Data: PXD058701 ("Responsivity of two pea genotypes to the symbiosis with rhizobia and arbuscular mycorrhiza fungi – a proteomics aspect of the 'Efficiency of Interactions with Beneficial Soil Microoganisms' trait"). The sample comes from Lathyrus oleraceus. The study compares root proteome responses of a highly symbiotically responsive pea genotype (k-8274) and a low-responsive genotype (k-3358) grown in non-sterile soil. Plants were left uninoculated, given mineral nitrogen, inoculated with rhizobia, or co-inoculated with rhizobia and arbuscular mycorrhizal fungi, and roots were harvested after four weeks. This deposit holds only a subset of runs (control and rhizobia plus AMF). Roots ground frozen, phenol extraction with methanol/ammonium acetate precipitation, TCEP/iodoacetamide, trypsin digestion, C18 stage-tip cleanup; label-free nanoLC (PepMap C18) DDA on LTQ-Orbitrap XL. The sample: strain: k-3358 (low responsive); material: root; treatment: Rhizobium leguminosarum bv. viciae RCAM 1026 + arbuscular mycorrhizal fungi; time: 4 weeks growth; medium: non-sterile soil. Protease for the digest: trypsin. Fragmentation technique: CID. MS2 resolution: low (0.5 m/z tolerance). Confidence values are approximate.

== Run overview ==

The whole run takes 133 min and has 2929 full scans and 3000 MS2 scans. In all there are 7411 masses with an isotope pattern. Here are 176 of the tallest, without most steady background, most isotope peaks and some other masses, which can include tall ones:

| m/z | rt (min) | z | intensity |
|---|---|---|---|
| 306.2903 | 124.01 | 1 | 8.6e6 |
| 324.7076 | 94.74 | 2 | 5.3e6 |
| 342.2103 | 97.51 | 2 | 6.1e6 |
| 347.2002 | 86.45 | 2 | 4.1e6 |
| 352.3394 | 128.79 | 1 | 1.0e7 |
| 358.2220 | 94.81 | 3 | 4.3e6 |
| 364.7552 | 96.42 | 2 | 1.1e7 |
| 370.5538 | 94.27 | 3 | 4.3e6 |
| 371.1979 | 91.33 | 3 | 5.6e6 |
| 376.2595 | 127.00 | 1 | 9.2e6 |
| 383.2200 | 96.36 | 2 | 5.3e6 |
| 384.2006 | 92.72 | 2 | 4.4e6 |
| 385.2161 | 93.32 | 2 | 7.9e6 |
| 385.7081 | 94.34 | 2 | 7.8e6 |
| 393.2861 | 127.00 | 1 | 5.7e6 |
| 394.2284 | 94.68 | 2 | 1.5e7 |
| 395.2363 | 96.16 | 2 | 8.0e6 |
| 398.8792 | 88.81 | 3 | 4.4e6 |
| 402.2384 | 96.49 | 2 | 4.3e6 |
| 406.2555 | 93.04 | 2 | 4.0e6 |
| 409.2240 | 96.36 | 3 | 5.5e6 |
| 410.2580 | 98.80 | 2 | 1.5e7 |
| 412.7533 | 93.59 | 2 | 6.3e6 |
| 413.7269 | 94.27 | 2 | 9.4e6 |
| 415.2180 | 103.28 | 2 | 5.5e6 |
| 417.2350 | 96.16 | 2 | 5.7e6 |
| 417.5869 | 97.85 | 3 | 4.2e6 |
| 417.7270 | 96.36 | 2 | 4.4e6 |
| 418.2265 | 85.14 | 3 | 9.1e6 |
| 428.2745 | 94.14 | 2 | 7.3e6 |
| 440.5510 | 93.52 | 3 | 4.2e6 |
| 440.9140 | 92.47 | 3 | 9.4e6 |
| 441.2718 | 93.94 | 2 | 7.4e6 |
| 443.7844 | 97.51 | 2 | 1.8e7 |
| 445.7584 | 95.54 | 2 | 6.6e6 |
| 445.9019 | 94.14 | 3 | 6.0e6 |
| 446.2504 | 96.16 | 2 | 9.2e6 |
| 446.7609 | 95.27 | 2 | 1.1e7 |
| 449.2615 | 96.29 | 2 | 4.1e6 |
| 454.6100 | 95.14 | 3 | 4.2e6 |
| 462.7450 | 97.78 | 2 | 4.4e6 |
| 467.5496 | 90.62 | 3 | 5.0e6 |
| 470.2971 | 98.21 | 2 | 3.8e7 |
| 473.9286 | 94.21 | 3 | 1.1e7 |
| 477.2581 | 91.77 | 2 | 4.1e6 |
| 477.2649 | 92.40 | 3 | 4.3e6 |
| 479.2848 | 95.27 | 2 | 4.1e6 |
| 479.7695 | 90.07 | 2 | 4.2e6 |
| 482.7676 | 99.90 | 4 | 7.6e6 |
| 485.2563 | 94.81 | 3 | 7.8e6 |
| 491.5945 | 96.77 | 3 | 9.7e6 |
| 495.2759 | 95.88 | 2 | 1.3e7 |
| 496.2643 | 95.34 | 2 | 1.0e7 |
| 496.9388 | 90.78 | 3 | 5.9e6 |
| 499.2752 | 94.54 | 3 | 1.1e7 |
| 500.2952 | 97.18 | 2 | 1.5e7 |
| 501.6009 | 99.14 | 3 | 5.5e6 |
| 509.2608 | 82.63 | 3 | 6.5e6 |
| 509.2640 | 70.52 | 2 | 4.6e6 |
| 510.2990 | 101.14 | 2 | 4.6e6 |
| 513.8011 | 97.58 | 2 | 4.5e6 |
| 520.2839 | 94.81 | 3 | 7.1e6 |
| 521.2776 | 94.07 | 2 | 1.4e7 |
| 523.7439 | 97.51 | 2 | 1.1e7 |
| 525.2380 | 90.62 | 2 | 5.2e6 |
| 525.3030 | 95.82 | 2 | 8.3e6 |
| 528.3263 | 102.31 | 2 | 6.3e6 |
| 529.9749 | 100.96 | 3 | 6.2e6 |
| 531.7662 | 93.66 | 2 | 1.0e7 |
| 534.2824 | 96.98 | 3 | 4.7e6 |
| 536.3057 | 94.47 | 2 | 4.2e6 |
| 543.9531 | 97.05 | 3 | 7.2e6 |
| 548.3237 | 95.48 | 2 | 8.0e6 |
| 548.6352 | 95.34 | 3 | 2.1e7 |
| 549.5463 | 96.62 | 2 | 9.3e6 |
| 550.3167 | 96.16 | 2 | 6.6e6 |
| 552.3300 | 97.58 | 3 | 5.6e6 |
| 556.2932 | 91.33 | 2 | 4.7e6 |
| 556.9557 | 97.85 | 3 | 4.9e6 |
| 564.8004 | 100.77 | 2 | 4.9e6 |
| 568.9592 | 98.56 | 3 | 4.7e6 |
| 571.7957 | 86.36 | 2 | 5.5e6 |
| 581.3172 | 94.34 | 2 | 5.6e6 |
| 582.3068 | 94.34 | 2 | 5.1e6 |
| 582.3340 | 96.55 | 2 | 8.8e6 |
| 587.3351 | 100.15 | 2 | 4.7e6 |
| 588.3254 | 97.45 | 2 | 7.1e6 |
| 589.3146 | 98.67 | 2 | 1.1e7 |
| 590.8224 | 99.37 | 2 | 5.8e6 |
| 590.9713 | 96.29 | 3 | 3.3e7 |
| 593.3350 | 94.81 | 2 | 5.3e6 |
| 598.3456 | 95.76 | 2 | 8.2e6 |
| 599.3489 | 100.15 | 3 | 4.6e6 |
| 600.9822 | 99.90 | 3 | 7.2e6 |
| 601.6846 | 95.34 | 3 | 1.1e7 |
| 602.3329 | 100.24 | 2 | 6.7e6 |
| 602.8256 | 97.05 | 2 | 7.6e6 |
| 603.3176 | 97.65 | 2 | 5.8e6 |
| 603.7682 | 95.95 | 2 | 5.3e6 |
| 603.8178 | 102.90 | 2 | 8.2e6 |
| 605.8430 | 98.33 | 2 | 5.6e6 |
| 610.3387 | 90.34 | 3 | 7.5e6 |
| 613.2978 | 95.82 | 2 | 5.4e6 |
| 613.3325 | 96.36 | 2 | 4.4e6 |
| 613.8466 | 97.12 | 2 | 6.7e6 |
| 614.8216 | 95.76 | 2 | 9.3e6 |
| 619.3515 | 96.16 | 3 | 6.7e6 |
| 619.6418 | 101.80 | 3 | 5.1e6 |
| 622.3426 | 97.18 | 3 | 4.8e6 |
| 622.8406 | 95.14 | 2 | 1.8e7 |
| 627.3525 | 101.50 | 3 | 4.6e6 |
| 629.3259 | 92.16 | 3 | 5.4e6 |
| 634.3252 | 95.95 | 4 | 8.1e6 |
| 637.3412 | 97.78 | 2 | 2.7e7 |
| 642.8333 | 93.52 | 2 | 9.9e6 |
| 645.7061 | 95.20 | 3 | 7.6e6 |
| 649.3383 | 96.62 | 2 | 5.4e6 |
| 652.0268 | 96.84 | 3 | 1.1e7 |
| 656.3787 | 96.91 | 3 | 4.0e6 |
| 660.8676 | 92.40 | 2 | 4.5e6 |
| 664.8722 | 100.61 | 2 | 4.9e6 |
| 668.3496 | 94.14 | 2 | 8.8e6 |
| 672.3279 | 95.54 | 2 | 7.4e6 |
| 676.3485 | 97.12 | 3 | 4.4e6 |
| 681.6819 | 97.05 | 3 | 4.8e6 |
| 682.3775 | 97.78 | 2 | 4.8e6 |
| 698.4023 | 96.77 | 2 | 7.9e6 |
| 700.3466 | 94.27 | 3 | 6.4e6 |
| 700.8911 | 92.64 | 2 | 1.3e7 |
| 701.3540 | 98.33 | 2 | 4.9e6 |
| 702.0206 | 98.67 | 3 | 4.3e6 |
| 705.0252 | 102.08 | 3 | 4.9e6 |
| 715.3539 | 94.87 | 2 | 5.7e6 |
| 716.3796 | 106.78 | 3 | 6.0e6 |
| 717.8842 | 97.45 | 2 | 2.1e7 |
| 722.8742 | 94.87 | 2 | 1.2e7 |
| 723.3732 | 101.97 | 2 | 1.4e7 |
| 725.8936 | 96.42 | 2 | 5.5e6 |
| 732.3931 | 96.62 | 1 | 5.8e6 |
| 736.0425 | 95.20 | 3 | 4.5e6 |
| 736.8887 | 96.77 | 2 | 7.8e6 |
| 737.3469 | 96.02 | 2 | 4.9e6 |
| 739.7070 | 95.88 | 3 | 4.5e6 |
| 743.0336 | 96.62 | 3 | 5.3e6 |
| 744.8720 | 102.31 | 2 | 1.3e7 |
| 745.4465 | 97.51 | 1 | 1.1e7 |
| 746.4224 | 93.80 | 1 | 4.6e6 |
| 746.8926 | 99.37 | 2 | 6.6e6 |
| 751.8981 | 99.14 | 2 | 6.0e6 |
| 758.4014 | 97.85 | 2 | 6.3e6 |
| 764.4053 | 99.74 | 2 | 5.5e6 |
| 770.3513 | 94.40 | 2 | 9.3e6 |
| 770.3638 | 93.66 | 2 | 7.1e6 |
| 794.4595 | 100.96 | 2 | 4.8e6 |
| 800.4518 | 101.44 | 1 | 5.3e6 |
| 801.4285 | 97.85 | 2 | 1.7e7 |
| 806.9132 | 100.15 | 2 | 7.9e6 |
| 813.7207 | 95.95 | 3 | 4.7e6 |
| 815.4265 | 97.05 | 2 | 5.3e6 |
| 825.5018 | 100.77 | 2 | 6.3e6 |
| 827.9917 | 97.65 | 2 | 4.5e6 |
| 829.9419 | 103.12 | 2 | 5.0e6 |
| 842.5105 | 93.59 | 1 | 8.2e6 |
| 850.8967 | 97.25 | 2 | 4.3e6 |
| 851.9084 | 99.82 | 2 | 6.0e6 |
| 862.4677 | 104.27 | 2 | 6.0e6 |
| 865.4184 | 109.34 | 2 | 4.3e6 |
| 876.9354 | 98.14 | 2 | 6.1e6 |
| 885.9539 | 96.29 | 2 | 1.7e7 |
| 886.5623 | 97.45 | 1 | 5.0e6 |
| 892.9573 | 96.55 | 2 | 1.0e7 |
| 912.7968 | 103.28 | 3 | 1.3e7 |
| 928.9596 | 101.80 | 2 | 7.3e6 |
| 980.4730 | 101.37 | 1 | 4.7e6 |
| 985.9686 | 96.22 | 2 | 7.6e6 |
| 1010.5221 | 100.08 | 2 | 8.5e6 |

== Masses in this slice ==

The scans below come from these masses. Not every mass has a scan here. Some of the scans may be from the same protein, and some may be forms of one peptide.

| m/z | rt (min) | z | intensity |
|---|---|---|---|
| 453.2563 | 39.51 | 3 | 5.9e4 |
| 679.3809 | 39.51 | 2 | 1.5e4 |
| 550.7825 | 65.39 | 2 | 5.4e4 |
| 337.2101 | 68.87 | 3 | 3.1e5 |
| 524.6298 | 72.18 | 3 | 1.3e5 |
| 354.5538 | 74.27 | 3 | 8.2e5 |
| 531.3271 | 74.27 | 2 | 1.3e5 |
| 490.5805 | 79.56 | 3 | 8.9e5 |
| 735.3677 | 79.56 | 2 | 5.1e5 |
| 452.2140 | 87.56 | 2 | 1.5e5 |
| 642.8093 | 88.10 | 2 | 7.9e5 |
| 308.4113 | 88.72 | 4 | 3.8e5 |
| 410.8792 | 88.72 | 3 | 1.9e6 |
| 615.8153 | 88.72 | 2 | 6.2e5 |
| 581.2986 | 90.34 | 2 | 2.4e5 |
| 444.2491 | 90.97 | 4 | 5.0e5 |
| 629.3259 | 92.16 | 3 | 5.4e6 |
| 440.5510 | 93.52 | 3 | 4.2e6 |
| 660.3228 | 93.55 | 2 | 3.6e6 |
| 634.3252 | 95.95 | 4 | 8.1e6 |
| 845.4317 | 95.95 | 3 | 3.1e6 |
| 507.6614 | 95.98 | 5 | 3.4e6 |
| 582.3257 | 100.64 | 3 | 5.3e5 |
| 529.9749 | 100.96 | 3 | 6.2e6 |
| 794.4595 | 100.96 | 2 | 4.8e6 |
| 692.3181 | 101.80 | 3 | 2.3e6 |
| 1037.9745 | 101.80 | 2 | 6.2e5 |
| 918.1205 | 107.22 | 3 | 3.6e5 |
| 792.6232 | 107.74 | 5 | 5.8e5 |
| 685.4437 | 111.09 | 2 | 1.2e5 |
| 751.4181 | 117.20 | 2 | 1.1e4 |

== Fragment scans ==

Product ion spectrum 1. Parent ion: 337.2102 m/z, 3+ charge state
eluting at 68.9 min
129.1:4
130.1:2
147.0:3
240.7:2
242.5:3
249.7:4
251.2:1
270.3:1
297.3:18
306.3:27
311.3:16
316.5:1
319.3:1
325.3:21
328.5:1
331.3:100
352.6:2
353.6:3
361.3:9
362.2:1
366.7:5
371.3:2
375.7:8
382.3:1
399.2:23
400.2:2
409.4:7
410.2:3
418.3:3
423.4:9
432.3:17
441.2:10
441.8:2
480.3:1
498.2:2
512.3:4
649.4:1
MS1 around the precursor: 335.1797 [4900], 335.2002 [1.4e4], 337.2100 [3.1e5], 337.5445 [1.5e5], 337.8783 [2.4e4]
Interpretation: LRELHTLK
Reliability: 99%
Protein: Plasma membrane ATPase (KIW84_040484, A0A9D5AQV9)
Annotated peaks: 129.1 y1-H2O; 147.0 y1; 240.7 y4-H2O^2; 249.7 y4^2; 297.3 y5-H2O^2; 306.3 y5^2; 325.3 b5^2; 331.3 precursor-H2O^3; 361.3 y3; 362.2 y3 isotope; 366.7 b6-H2O^2; 375.7 b6^2; 399.2 b3; 400.2 b3 isotope; 423.4 b7-H2O^2; 432.3 b7^2; 512.3 b4; 649.4 b5

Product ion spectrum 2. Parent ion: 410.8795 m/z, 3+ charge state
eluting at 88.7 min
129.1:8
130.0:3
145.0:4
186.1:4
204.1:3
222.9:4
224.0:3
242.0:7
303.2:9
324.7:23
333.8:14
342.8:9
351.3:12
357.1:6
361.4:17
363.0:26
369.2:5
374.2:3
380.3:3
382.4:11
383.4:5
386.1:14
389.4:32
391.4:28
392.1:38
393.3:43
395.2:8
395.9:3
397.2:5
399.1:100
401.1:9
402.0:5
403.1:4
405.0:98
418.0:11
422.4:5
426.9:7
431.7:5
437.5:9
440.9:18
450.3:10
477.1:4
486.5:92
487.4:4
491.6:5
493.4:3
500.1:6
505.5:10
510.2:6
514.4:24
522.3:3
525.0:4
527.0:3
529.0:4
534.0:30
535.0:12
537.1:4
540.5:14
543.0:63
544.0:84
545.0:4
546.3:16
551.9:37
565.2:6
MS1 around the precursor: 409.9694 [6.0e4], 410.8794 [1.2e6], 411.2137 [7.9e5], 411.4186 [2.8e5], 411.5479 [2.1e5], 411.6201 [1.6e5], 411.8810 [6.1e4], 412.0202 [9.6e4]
Interpretation: GSDHLRDVFGK
Reliability: 99%
Protein: L-ascorbate peroxidase, cytosolic (APX1, P48534)
Annotated peaks: 145.0 b2; 204.1 y2; 324.7 y8^3 or b6-H2O^2; 333.8 b6^2; 351.3 y3; 361.4 y6^2; 363.0 y9^3; 382.4 b7-H2O^2; 391.4 b7^2; 392.1 y10^3; 397.2 b4; 405.0 precursor-H2O^3; 418.0 y7^2; 440.9 b8^2; 450.3 y4; 486.5 y8^2; 510.2 b5; 514.4 b9^2; 543.0 b10^2; 544.0 y9^2

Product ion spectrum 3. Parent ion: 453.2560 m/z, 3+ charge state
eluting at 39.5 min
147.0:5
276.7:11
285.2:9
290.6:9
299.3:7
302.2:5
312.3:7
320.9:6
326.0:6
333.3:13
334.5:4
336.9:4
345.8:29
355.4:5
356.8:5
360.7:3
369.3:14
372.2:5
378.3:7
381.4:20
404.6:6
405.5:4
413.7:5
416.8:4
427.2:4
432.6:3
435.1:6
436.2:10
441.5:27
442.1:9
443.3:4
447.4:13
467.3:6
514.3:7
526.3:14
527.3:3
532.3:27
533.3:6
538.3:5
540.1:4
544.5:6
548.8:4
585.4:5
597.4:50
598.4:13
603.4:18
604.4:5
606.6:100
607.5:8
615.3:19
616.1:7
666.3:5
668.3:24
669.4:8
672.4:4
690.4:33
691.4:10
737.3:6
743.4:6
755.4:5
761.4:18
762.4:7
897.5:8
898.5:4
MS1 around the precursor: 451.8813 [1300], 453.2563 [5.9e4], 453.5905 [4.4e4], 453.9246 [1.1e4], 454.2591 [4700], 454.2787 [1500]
Interpretation: LRGQAAASAAKADK
Reliability: 99%
Protein: 60S ribosomal protein L8-3 (KIW84_033644, A0A9D4XWB9)
Annotated peaks: 147.0 y1; 333.3 y3; 345.8 y7^2; 369.3 b8-H2O^2; 378.3 b8^2; 381.4 y8^2; 413.7 b9^2; 416.8 y9^2; 447.4 precursor-H2O^3; 514.3 y5-H2O; 526.3 b5; 527.3 b5 isotope; 532.3 y5; 533.3 y5 isotope; 548.8 b12^2; 585.4 y6-H2O; 597.4 b6; 598.4 b6 isotope; 603.4 y6; 604.4 y6 isotope; 606.6 b13^2; 668.3 b7; 669.4 b7 isotope; 672.4 y7-H2O; 690.4 y7; 691.4 y7 isotope; 743.4 y8-H2O; 755.4 b8; 761.4 y8; 762.4 y8 isotope; 897.5 b10; 898.5 b10 isotope

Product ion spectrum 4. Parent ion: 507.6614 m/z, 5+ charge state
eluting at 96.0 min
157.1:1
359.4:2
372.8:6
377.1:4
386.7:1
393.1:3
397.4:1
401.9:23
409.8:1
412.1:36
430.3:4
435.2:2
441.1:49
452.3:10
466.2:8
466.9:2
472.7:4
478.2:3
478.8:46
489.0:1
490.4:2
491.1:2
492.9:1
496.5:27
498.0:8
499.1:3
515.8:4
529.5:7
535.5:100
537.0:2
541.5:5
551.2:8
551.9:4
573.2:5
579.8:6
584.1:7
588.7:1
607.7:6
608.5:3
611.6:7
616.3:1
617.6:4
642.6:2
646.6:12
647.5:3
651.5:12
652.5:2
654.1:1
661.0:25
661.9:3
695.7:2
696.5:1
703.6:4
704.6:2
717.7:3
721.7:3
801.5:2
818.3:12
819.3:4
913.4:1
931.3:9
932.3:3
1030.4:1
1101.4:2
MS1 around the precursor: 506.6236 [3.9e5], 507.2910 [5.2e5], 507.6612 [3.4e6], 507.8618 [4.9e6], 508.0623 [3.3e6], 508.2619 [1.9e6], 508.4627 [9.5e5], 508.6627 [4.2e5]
Interpretation: AMGLSDQDIVALSGGHTIGAAHKER
Reliability: 90%
Protein: L-ascorbate peroxidase, cytosolic (APX1, P48534)
Annotated peaks: 412.1 y12^3; 441.1 y13^3 or y8^2; 478.8 y14^3; 535.5 y16^3; 551.2 y4-H2O or b11^2; 607.7 b12^2; 617.6 y12^2; 651.5 b13^2; 661.0 y13^2; 818.3 b8; 819.3 b8 isotope; 931.3 b9; 932.3 b9 isotope; 1101.4 b11

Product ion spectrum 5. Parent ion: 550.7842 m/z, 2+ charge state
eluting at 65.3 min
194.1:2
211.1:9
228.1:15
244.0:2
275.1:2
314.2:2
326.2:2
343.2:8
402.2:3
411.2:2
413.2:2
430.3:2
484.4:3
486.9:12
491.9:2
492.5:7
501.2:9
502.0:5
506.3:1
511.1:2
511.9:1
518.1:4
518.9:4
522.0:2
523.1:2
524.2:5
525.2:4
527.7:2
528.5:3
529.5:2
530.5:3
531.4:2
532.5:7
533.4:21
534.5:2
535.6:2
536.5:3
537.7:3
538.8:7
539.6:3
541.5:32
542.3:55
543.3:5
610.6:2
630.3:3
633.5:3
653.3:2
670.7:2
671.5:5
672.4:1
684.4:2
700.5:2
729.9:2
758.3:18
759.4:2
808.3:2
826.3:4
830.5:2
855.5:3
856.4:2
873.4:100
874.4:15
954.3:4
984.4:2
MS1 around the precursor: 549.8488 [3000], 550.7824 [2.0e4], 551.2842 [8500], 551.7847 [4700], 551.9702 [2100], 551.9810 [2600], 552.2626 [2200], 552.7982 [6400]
Interpretation: VQDSEPGLQK
Reliability: 99%
Protein: 26S proteasome non-ATPase regulatory subunit 2 homolog (KIW84_073756, A0A9D4VQC8)
Annotated peaks: 211.1 b2-NH3; 228.1 b2; 275.1 y2; 343.2 b3; 402.2 a4; 501.2 y9^2; 541.5 precursor-H2O^2; 542.3 y5; 543.3 y5 isotope; 671.5 y6; 672.4 y6 isotope; 758.3 y7; 759.4 y7 isotope; 826.3 b8; 873.4 y8; 874.4 y8 isotope; 954.3 b9

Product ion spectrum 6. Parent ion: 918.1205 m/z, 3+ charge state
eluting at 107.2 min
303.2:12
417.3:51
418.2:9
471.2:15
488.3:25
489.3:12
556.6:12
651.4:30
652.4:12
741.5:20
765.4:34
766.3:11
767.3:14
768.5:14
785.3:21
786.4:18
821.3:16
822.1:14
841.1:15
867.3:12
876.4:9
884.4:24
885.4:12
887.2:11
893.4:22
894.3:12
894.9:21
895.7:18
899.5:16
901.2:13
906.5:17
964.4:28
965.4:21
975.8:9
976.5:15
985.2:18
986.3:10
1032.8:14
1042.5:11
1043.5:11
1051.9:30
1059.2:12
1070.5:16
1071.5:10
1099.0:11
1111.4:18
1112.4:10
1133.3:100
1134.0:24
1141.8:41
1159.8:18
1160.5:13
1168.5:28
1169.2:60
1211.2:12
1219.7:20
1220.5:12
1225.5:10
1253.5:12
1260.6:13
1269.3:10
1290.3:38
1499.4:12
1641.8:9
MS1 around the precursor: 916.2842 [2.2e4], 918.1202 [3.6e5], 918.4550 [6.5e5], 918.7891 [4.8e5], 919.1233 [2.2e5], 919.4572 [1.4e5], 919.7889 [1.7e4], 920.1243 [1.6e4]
Interpretation: SQVGVSNIVWDNTVAAFAQNYANQR
Reliability: 99%
Protein: Proteinase B (KIW84_015612, A0A9D5BQU3)
Annotated peaks: 303.2 y2; 417.3 y3; 418.2 y3 isotope; 471.2 b5; 488.3 y4; 651.4 y5; 652.4 y5 isotope; 741.5 b14-H2O^2; 765.4 y6; 766.3 y6 isotope; 767.3 b8-H2O; 785.3 b8; 821.3 b16^2; 876.4 y7-NH3; 884.4 b9; 885.4 b9 isotope; 893.4 y7; 894.3 y7 isotope; 894.9 b17^2; 964.4 y8; 965.4 y8 isotope; 1042.5 b20-H2O^2 or a10; 1051.9 b20^2; 1070.5 b10; 1071.5 b10 isotope; 1111.4 y9; 1112.4 y9 isotope; 1133.3 b21^2; 1141.8 y20^2; 1159.8 b22-H2O^2; 1168.5 b22^2 or b11-NH3; 1219.7 y22^2; 1225.5 b23^2; 1253.5 y11; 1269.3 y23^2; 1641.8 b16

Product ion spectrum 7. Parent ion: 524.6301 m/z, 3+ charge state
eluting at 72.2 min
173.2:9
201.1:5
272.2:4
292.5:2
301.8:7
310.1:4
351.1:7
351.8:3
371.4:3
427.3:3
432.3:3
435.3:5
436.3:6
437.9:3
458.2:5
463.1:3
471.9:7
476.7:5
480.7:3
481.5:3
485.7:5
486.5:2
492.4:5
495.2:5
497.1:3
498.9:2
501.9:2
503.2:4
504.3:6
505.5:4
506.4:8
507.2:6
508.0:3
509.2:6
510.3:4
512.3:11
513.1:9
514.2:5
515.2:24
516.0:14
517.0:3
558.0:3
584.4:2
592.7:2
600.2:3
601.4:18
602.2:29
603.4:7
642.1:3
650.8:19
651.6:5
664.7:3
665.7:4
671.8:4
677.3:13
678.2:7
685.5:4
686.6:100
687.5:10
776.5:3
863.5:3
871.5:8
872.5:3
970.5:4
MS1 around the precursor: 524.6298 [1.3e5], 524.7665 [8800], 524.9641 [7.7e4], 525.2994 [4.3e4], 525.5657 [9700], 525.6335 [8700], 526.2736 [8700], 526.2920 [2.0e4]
Interpretation: SLAVSRQEVPEKTK
Reliability: 99%
Protein: Plasma membrane ATPase (KIW84_040484, A0A9D5AQV9)
Annotated peaks: 173.2 a2; 201.1 b2; 272.2 b3; 458.2 b5; 558.0 y9^2; 601.4 y10^2; 602.2 y5; 603.4 y5 isotope; 650.8 y11^2; 677.3 y12-H2O^2; 686.6 y12^2; 871.5 b8; 872.5 b8 isotope; 970.5 b9

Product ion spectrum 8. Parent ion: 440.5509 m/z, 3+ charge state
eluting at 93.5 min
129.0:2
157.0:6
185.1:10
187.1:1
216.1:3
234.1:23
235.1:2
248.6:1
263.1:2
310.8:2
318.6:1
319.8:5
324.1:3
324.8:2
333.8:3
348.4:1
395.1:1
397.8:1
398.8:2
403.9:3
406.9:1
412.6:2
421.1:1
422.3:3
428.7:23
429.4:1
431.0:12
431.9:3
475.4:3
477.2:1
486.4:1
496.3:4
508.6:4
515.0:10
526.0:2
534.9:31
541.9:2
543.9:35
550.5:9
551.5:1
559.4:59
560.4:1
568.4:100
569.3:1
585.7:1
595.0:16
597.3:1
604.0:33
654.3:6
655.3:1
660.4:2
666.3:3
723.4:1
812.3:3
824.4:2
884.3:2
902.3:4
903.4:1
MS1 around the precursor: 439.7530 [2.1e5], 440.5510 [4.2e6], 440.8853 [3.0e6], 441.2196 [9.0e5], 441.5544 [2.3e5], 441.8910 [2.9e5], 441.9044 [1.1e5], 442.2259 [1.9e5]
Interpretation: LAWHSAGTFDSK
Reliability: 99%
Protein: L-ascorbate peroxidase, cytosolic (APX1, P48534)
Annotated peaks: 129.0 y1-H2O; 157.0 a2; 185.1 b2; 216.1 y2-H2O; 234.1 y2; 333.8 b6^2; 403.9 b8-H2O^2; 412.6 b8^2; 475.4 y9^2; 496.3 y4; 534.9 b10-H2O^2; 543.9 b10^2; 559.4 y10-H2O^2; 568.4 y10^2; 595.0 y11-H2O^2; 604.0 y11^2; 654.3 y6; 655.3 y6 isotope; 666.3 b6; 812.3 y8; 824.4 b8

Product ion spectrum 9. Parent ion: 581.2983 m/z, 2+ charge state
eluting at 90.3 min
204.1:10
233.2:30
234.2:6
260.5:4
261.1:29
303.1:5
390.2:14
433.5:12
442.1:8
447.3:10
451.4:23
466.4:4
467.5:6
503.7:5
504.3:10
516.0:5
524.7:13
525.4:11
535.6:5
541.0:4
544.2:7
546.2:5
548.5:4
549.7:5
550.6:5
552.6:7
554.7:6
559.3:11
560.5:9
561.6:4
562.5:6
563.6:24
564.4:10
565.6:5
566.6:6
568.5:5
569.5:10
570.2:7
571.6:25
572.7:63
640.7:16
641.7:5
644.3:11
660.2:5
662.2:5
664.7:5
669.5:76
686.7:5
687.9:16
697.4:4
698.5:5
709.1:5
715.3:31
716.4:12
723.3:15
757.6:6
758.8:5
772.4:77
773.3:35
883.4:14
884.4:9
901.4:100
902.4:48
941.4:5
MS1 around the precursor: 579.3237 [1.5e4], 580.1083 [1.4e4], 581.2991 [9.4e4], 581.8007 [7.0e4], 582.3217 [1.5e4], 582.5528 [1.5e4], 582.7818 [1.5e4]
Interpretation: LFEGPNGGSVGK
Reliability: 99%
Protein: ABA-responsive protein ABR18 (Q06930)
Annotated peaks: 204.1 y2; 233.2 a2; 261.1 b2; 303.1 y3; 390.2 y4 or b3; 447.3 y5 or b4; 451.4 y10^2; 504.3 y6; 524.7 y11^2; 544.2 b5; 572.7 precursor-H2O^2; 715.3 y8; 716.4 y8 isotope; 772.4 y9; 773.3 y9 isotope; 883.4 y10-H2O; 884.4 y10-H2O isotope; 901.4 y10; 902.4 y10 isotope; 941.4 b10-NH3

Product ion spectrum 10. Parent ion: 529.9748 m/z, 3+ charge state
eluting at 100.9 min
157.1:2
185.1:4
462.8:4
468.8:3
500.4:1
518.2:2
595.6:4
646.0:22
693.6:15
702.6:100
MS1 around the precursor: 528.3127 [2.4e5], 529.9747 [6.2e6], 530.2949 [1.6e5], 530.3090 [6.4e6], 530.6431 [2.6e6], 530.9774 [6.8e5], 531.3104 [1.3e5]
Interpretation: ALLTDSVFRPLVEK
Reliability: 60%
Protein: L-ascorbate peroxidase, cytosolic (APX1, P48534), if the peptide is right
Annotated peaks: 157.1 a2; 185.1 b2; 468.8 y12^3; 595.6 y10^2; 646.0 y11^2; 693.6 y12-H2O^2; 702.6 y12^2

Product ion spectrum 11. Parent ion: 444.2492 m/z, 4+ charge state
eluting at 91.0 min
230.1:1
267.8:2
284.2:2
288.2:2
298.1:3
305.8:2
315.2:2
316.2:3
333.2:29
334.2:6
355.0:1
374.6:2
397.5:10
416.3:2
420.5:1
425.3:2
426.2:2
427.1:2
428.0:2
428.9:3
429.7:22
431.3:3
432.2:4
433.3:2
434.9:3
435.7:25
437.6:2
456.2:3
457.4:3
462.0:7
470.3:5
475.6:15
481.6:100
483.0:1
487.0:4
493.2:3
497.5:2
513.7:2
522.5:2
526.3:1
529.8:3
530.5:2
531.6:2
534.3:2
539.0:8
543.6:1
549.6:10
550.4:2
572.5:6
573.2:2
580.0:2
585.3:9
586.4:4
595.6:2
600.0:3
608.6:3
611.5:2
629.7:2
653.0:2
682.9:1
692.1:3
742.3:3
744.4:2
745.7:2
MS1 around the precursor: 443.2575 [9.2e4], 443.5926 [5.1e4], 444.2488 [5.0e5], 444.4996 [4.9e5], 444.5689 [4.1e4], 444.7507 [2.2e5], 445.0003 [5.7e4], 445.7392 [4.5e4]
Interpretation: no peptide assigned

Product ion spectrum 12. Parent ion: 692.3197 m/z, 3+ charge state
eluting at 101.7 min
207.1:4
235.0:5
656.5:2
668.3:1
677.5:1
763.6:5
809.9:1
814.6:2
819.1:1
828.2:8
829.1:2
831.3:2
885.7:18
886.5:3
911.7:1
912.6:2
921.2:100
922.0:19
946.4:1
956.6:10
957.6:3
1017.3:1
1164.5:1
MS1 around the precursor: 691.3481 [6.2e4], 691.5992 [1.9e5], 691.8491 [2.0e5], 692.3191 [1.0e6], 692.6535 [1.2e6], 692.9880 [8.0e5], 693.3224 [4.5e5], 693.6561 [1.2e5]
Interpretation: YAADEDVFFADYAEAHLK
Reliability: 99%
Protein: L-ascorbate peroxidase, cytosolic (APX1, P48534)
Annotated peaks: 207.1 a2; 235.0 b2; 656.5 y11^2; 668.3 y6; 763.6 y13^2; 828.2 y14^2; 885.7 y15^2; 921.2 y16^2; 946.4 y8; 956.6 y17^2; 1017.3 y9; 1164.5 y10

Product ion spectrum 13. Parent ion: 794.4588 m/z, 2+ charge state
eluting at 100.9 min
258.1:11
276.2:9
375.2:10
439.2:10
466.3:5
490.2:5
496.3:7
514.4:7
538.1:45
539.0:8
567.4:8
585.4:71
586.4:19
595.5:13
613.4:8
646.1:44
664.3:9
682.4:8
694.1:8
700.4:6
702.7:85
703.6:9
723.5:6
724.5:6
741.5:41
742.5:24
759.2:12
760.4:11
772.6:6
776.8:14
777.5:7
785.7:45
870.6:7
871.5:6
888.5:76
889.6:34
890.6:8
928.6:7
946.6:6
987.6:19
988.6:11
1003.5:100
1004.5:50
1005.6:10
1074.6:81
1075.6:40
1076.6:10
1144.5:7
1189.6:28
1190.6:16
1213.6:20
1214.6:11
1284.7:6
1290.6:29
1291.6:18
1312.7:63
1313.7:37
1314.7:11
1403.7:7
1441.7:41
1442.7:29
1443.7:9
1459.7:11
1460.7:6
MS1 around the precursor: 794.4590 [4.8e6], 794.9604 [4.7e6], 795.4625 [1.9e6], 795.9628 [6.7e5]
Interpretation: ALLTDSVFRPLVEK
Reliability: 99%
Protein: L-ascorbate peroxidase, cytosolic (APX1, P48534)
Annotated peaks: 258.1 y2-H2O; 276.2 y2; 375.2 y3; 496.3 b5-H2O; 514.4 b5; 538.1 y9^2; 567.4 y5-H2O; 585.4 y5; 586.4 y5 isotope; 595.5 y10^2; 646.1 y11^2; 682.4 b7-H2O; 700.4 b7; 702.7 y12^2; 723.5 y6-H2O; 741.5 y6; 742.5 y6 isotope; 759.2 y13^2; 785.7 precursor-H2O^2; 870.6 y7-H2O; 888.5 y7; 889.6 y7 isotope; 987.6 y8; 988.6 y8 isotope; 1003.5 b9; 1004.5 b9 isotope; 1074.6 y9; 1075.6 y9 isotope; 1189.6 y10; 1190.6 y10 isotope; 1213.6 b11; 1214.6 b11 isotope; 1284.7 a12; 1290.6 y11; 1291.6 y11 isotope; 1312.7 b12; 1313.7 b12 isotope; 1403.7 y12; 1441.7 b13; 1442.7 b13 isotope

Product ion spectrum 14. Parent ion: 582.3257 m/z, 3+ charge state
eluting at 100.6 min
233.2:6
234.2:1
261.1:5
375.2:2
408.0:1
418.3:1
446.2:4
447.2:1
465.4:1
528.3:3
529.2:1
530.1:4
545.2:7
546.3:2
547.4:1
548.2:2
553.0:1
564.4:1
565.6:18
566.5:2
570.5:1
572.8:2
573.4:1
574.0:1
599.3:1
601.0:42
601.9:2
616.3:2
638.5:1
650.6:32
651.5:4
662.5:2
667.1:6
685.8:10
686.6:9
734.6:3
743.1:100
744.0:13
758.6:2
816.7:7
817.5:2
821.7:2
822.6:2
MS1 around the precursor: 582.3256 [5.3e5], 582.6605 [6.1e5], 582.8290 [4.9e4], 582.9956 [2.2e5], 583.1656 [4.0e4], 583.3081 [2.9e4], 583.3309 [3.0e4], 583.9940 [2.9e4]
Interpretation: LFNAVAAEDLIVKEGR
Reliability: 99%
Protein: Thiamine thiazole synthase, chloroplastic (THI1, A0A9D4WFD5)
Annotated peaks: 233.2 a2; 261.1 b2; 446.2 b4; 447.2 b4 isotope; 528.3 b5-NH3; 529.2 b5-NH3 isotope; 530.1 y9^2; 545.2 b5; 546.3 b5 isotope; 565.6 y10^2; 601.0 y11^2; 616.3 b6; 650.6 y12^2; 685.8 y13^2; 743.1 y14^2; 816.7 y15^2

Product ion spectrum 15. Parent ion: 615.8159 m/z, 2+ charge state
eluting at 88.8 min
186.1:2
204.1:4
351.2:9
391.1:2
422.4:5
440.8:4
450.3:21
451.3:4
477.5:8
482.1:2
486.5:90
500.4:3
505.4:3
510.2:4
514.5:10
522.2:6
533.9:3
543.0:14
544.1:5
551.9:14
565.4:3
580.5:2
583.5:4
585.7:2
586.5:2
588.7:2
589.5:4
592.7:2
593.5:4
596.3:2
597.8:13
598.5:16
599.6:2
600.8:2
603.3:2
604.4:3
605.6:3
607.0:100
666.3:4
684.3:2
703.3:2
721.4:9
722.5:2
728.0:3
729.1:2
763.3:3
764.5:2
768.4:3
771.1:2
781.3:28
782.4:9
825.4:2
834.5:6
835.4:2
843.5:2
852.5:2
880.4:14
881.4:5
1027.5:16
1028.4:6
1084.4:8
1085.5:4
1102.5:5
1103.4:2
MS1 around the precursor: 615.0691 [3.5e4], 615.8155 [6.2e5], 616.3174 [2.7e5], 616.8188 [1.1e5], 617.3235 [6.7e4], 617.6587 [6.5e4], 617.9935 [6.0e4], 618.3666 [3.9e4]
Same neutral mass as scan 2, at another charge and at about the same time. The peaks in common include scan 2's b5, b9^2, b10^2, y2, y3, y4 and y8^2.
Interpretation: GSDHLRDVFGK
Reliability: 99%
Protein: L-ascorbate peroxidase, cytosolic (APX1, P48534)
Annotated peaks: 204.1 y2; 351.2 y3; 450.3 y4; 451.3 y4 isotope; 477.5 y8-H2O^2; 486.5 y8^2; 510.2 b5; 514.5 b9^2; 543.0 b10^2; 565.4 y5; 607.0 precursor-H2O^2; 666.3 b6; 703.3 y6-H2O; 721.4 y6; 722.5 y6 isotope; 763.3 b7-H2O; 764.5 b7-H2O isotope; 781.3 b7; 782.4 b7 isotope; 834.5 y7; 835.4 y7 isotope; 880.4 b8; 881.4 b8 isotope; 1027.5 b9; 1028.4 b9 isotope; 1084.4 b10; 1085.5 b10 isotope

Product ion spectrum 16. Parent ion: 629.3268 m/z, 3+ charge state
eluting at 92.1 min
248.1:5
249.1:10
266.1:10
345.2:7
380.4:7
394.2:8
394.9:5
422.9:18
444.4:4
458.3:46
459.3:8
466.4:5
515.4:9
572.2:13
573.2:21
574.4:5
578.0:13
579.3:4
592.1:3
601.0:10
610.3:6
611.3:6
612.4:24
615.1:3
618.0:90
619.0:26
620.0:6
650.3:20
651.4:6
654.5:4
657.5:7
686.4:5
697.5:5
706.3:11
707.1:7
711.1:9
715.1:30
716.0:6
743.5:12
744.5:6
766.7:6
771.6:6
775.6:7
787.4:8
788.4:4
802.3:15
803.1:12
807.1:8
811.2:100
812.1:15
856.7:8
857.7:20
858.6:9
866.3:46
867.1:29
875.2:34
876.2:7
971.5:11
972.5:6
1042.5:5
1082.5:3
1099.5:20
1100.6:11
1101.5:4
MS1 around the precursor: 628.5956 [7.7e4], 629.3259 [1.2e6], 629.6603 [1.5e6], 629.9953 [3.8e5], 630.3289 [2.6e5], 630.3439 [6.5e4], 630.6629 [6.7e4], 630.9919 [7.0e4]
Interpretation: HQAELAHGANNGLDIAVR
Reliability: 99%
Protein: L-ascorbate peroxidase, cytosolic (APX1, P48534)
Annotated peaks: 248.1 b2-H2O; 249.1 b2-NH3; 266.1 b2; 345.2 y3; 394.2 b7^2; 422.9 b8^2; 458.3 y4 or b9^2; 466.4 b4; 515.4 b10^2; 572.2 b11^2; 573.2 y5; 574.4 y5 isotope; 579.3 b5; 601.0 b12^2; 650.3 b6; 651.4 b6 isotope; 654.5 y13^2; 657.5 b13^2; 686.4 y6; 706.3 b14-NH3^2 or b14-H2O^2; 711.1 y14^2; 715.1 b14^2; 743.5 y7; 744.5 y7 isotope; 771.6 b15^2; 775.6 y15^2; 787.4 b7; 788.4 b7 isotope; 807.1 b16^2; 811.2 y16^2; 857.7 y8; 858.6 y8 isotope; 875.2 y17^2; 971.5 y9; 972.5 y9 isotope; 1042.5 y10; 1099.5 y11; 1100.6 y11 isotope

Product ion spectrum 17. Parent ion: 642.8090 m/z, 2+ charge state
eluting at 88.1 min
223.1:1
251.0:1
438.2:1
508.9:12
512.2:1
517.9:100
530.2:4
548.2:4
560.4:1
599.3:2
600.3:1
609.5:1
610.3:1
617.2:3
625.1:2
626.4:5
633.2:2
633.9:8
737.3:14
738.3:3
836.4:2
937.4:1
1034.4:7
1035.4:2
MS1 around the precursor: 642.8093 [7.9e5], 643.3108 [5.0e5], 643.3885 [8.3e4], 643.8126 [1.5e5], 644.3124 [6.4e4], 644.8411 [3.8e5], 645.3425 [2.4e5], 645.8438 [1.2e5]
Interpretation: SYPTVSPDYQK
Reliability: 99%
Protein: L-ascorbate peroxidase, cytosolic (APX1, P48534)
Annotated peaks: 223.1 a2; 251.0 b2; 438.2 y3; 508.9 y9-H2O^2; 517.9 y9^2; 530.2 b5-H2O; 548.2 b5; 599.3 y10^2; 617.2 b6-H2O; 633.9 precursor-H2O^2; 737.3 y6; 738.3 y6 isotope; 836.4 y7; 1034.4 y9; 1035.4 y9 isotope

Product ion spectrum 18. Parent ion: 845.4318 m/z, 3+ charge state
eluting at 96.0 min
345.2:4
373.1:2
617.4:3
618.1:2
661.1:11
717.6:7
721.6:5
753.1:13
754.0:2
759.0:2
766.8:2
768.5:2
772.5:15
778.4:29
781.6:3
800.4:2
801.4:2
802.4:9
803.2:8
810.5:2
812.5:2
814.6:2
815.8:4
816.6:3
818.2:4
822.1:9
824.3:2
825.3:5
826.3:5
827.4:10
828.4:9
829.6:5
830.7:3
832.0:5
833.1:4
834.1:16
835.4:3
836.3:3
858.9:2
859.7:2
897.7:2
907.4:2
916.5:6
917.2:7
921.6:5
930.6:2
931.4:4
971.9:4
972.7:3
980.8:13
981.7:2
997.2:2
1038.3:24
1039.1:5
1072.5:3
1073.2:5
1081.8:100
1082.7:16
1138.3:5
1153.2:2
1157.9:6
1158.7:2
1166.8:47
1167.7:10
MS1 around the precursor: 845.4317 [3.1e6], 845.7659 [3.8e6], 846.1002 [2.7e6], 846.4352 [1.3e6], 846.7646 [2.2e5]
The same neutral mass as scan 4, at another charge and at about the same time. Recurring here: that scan's b9, y12^2 and y13^2.
Interpretation: AMGLSDQDIVALSGGHTIGAAHKER
Reliability: 99%
Protein: L-ascorbate peroxidase, cytosolic (APX1, P48534)
Annotated peaks: 373.1 b4; 617.4 y12^2; 661.1 y13^2; 717.6 y14^2; 753.1 y15^2; 768.5 y7; 778.4 y23^3; 802.4 y16^2; 822.1 y24^3; 827.4 b17^2; 916.5 y18^2; 931.4 b9; 980.8 y19^2; 1038.3 y20^2; 1081.8 y21^2; 1138.3 y22^2; 1166.8 y23^2

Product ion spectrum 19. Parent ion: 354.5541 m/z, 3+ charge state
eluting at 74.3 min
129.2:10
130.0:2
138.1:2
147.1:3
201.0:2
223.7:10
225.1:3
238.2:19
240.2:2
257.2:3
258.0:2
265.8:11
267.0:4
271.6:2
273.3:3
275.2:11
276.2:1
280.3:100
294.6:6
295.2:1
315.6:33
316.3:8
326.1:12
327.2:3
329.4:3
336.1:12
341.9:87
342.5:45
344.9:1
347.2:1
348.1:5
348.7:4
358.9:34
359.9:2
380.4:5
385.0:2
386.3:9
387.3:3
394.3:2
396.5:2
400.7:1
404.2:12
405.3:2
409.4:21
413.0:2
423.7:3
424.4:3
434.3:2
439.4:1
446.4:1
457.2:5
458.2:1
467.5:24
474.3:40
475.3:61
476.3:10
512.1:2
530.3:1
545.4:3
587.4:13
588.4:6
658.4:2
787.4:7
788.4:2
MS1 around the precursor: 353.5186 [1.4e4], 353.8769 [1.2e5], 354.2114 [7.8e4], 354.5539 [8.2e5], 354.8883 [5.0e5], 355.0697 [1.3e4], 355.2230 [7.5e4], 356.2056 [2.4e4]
Interpretation: LRGFIAEKK
Reliability: 99%
Protein: L-ascorbate peroxidase, cytosolic (APX1, P48534)
Annotated peaks: 129.2 y1-H2O or y2-H2O^2; 147.1 y1; 257.2 y2-H2O; 275.2 y2; 386.3 y3-H2O; 394.3 b7^2; 404.2 y3; 405.3 y3 isotope; 474.3 b4; 475.3 y4; 476.3 y4 isotope; 587.4 b5; 658.4 b6; 787.4 b7; 788.4 b7 isotope

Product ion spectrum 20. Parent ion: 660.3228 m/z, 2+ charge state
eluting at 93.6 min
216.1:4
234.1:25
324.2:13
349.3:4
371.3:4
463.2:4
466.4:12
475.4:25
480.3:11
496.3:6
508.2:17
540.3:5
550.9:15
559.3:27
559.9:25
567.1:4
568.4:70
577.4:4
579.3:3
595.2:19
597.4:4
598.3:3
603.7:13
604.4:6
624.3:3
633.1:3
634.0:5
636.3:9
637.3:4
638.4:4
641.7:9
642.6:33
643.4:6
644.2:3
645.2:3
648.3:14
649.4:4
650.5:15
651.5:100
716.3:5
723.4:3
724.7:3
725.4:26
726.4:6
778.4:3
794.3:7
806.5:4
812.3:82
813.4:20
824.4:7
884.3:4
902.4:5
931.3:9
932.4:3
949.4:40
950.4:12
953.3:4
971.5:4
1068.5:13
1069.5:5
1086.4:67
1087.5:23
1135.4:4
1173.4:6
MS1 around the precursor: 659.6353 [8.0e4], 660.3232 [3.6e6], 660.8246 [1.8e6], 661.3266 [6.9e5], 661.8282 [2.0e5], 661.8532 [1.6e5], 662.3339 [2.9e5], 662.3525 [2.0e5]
Same neutral mass as scan 8, in a different charge state and at about the same time. Recurring here: scan 8's b8, y2, y4, y8, y9^2, y10^2 and y11^2.
Interpretation: LAWHSAGTFDSK
Reliability: 99%
Protein: L-ascorbate peroxidase, cytosolic (APX1, P48534)
Annotated peaks: 216.1 y2-H2O; 234.1 y2; 371.3 b3; 466.4 y9-H2O^2; 475.4 y9^2; 480.3 a4; 496.3 y4; 508.2 b4; 559.3 y10-H2O^2; 568.4 y10^2; 579.3 y5-H2O; 595.2 b5; 597.4 y5; 603.7 y11^2; 636.3 y6-H2O; 638.4 a6; 648.3 b6-H2O; 649.4 b6-H2O isotope; 651.5 precursor-H2O^2; 723.4 b7; 725.4 y7; 726.4 y7 isotope; 794.3 y8-H2O; 806.5 b8-H2O; 812.3 y8; 813.4 y8 isotope; 824.4 b8; 931.3 y9-H2O; 949.4 y9; 950.4 y9 isotope; 971.5 b9; 1068.5 b10-H2O; 1069.5 b10-H2O isotope; 1086.4 b10; 1087.5 b10 isotope; 1135.4 y10; 1173.4 b11

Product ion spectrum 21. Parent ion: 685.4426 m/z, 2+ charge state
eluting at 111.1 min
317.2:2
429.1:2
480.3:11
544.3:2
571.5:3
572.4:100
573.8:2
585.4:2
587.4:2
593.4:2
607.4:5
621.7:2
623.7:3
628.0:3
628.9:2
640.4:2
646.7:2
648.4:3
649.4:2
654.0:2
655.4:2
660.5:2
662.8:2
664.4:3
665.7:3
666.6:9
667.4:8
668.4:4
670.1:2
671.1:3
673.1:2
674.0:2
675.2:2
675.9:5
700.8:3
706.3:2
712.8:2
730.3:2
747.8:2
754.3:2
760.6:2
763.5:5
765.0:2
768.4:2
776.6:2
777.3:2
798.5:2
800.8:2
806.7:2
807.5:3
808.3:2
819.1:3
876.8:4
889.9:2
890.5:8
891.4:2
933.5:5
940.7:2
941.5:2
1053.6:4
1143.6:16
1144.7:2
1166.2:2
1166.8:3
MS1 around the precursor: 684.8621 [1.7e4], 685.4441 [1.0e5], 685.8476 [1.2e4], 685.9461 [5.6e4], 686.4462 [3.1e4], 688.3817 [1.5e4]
Interpretation: LLPLGLGLLYLGK
Reliability: 99%
Protein: 26S proteasome non-ATPase regulatory subunit 2 homolog (KIW84_073756, A0A9D4VQC8)
Annotated peaks: 480.3 y4; 572.4 y11^2; 593.4 y5; 607.4 b6; 664.4 b7; 763.5 y7; 890.5 b9; 891.4 b9 isotope; 933.5 y9; 1053.6 b10; 1143.6 y11; 1144.7 y11 isotope; 1166.8 b11

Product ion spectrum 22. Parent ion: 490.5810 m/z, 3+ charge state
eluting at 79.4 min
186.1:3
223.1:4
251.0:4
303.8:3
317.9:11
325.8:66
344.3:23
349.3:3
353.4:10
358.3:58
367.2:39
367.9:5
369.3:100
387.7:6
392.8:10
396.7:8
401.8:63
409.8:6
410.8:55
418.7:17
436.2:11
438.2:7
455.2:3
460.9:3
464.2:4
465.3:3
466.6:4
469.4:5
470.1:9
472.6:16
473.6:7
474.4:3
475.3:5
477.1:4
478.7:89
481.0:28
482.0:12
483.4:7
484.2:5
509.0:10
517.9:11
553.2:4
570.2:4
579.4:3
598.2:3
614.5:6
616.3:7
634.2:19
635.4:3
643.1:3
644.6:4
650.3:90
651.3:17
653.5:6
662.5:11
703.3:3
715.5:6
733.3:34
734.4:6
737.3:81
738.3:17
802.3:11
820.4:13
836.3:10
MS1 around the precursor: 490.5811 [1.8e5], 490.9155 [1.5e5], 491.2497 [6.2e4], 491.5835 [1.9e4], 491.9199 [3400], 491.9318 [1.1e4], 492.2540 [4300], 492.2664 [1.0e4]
Against scan 17, this peptide measures about 185.12 Da heavier. Recurring here: that scan's y3, y6, y7 and y9^2. Shifted by that mass: that scan's b2 to 436.2 (b4 here), b5 to 733.3 (b7 here).
Interpretation: GKSYPTVSPDYQK
Reliability: 99%
Protein: L-ascorbate peroxidase, cytosolic (APX1, P48534)
Annotated peaks: 186.1 b2; 317.9 b6^2; 325.8 y5^2; 358.3 b7-H2O^2; 367.2 b7^2; 369.3 y6^2; 401.8 b8-H2O^2; 410.8 b8^2; 418.7 y7^2; 436.2 b4; 438.2 y3; 469.4 y8^2; 509.0 y9-H2O^2; 517.9 y9^2; 553.2 y4; 598.2 b11^2; 616.3 b6-H2O; 650.3 y5; 651.3 y5 isotope; 662.5 b12^2; 733.3 b7; 734.4 b7 isotope; 737.3 y6; 738.3 y6 isotope; 802.3 b8-H2O; 820.4 b8; 836.3 y7

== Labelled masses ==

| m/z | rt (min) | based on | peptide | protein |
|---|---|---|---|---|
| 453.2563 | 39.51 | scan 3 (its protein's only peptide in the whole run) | LRGQAAASAAKADK | 60S ribosomal protein L8-3 (A0A9D4XWB9) (rests on one peptide) |
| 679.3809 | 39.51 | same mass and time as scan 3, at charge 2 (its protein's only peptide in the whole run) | LRGQAAASAAKADK | 60S ribosomal protein L8-3 (A0A9D4XWB9) (rests on one peptide) |
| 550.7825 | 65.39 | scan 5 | VQDSEPGLQK | 26S proteasome non-ATPase regulatory subunit 2 homolog (A0A9D4VQC8) |
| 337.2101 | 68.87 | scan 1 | LRELHTLK | Plasma membrane ATPase (A0A9D5AQV9) |
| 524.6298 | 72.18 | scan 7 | SLAVSRQEVPEKTK | Plasma membrane ATPase (A0A9D5AQV9) |
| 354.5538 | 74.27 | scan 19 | LRGFIAEKK | APX1 |
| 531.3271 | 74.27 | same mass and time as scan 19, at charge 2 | LRGFIAEKK | APX1 |
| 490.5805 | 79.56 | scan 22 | GKSYPTVSPDYQK | APX1 |
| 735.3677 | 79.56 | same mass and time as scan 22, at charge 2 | GKSYPTVSPDYQK | APX1 |
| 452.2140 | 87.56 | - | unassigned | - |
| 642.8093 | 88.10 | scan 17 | SYPTVSPDYQK | APX1 |
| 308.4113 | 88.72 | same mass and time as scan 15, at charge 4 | GSDHLRDVFGK | APX1 |
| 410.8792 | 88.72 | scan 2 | GSDHLRDVFGK | APX1 |
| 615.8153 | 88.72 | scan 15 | GSDHLRDVFGK | APX1 |
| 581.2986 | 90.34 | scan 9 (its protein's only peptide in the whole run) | LFEGPNGGSVGK | ABA-responsive protein ABR18 (Q06930) (rests on one peptide) |
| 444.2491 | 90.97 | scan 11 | unassigned | - |
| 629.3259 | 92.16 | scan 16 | HQAELAHGANNGLDIAVR | APX1 |
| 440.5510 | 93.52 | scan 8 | LAWHSAGTFDSK | APX1 |
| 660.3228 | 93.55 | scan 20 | LAWHSAGTFDSK | APX1 |
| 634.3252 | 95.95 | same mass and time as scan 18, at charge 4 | AMGLSDQDIVALSGGHTIGAAHKER | APX1 |
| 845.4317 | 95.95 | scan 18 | AMGLSDQDIVALSGGHTIGAAHKER | APX1 |
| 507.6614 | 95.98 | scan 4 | AMGLSDQDIVALSGGHTIGAAHKER | APX1 |
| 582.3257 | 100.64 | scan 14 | LFNAVAAEDLIVKEGR | THI1 |
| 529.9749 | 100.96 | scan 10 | ALLTDSVFRPLVEK (uncertain) | APX1, if the peptide is right |
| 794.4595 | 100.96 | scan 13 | ALLTDSVFRPLVEK | APX1 |
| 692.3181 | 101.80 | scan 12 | YAADEDVFFADYAEAHLK | APX1 |
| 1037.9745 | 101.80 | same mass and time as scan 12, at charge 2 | YAADEDVFFADYAEAHLK | APX1 |
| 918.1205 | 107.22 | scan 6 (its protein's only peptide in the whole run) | SQVGVSNIVWDNTVAAFAQNYANQR | Proteinase B (A0A9D5BQU3) (rests on one peptide) |
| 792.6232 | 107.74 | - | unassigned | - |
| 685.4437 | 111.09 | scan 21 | LLPLGLGLLYLGK | 26S proteasome non-ATPase regulatory subunit 2 homolog (A0A9D4VQC8) |
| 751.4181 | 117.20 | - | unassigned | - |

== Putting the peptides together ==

- Scans 1 and 7: 2 peptides of Plasma membrane ATPase (KIW84_040484, A0A9D5AQV9). These scans cover residues 469-482 and 929-936 of its 959 residues.
- Scans 2, 4, 8, 12, 13, 15, 16, 17, 18, 19, 20 and 22: 9 peptides of L-ascorbate peroxidase, cytosolic (APX1, P48534). These scans cover residues 2-14, 23-31, 39-50, 62-79, 137-172 and 210-241 of its 250 residues. Scan 10 may belong here too.
- Scans 5 and 21: 2 peptides of 26S proteasome non-ATPase regulatory subunit 2 homolog (KIW84_073756, A0A9D4VQC8). These scans cover residues 51-60 and 557-569 of its 886 residues.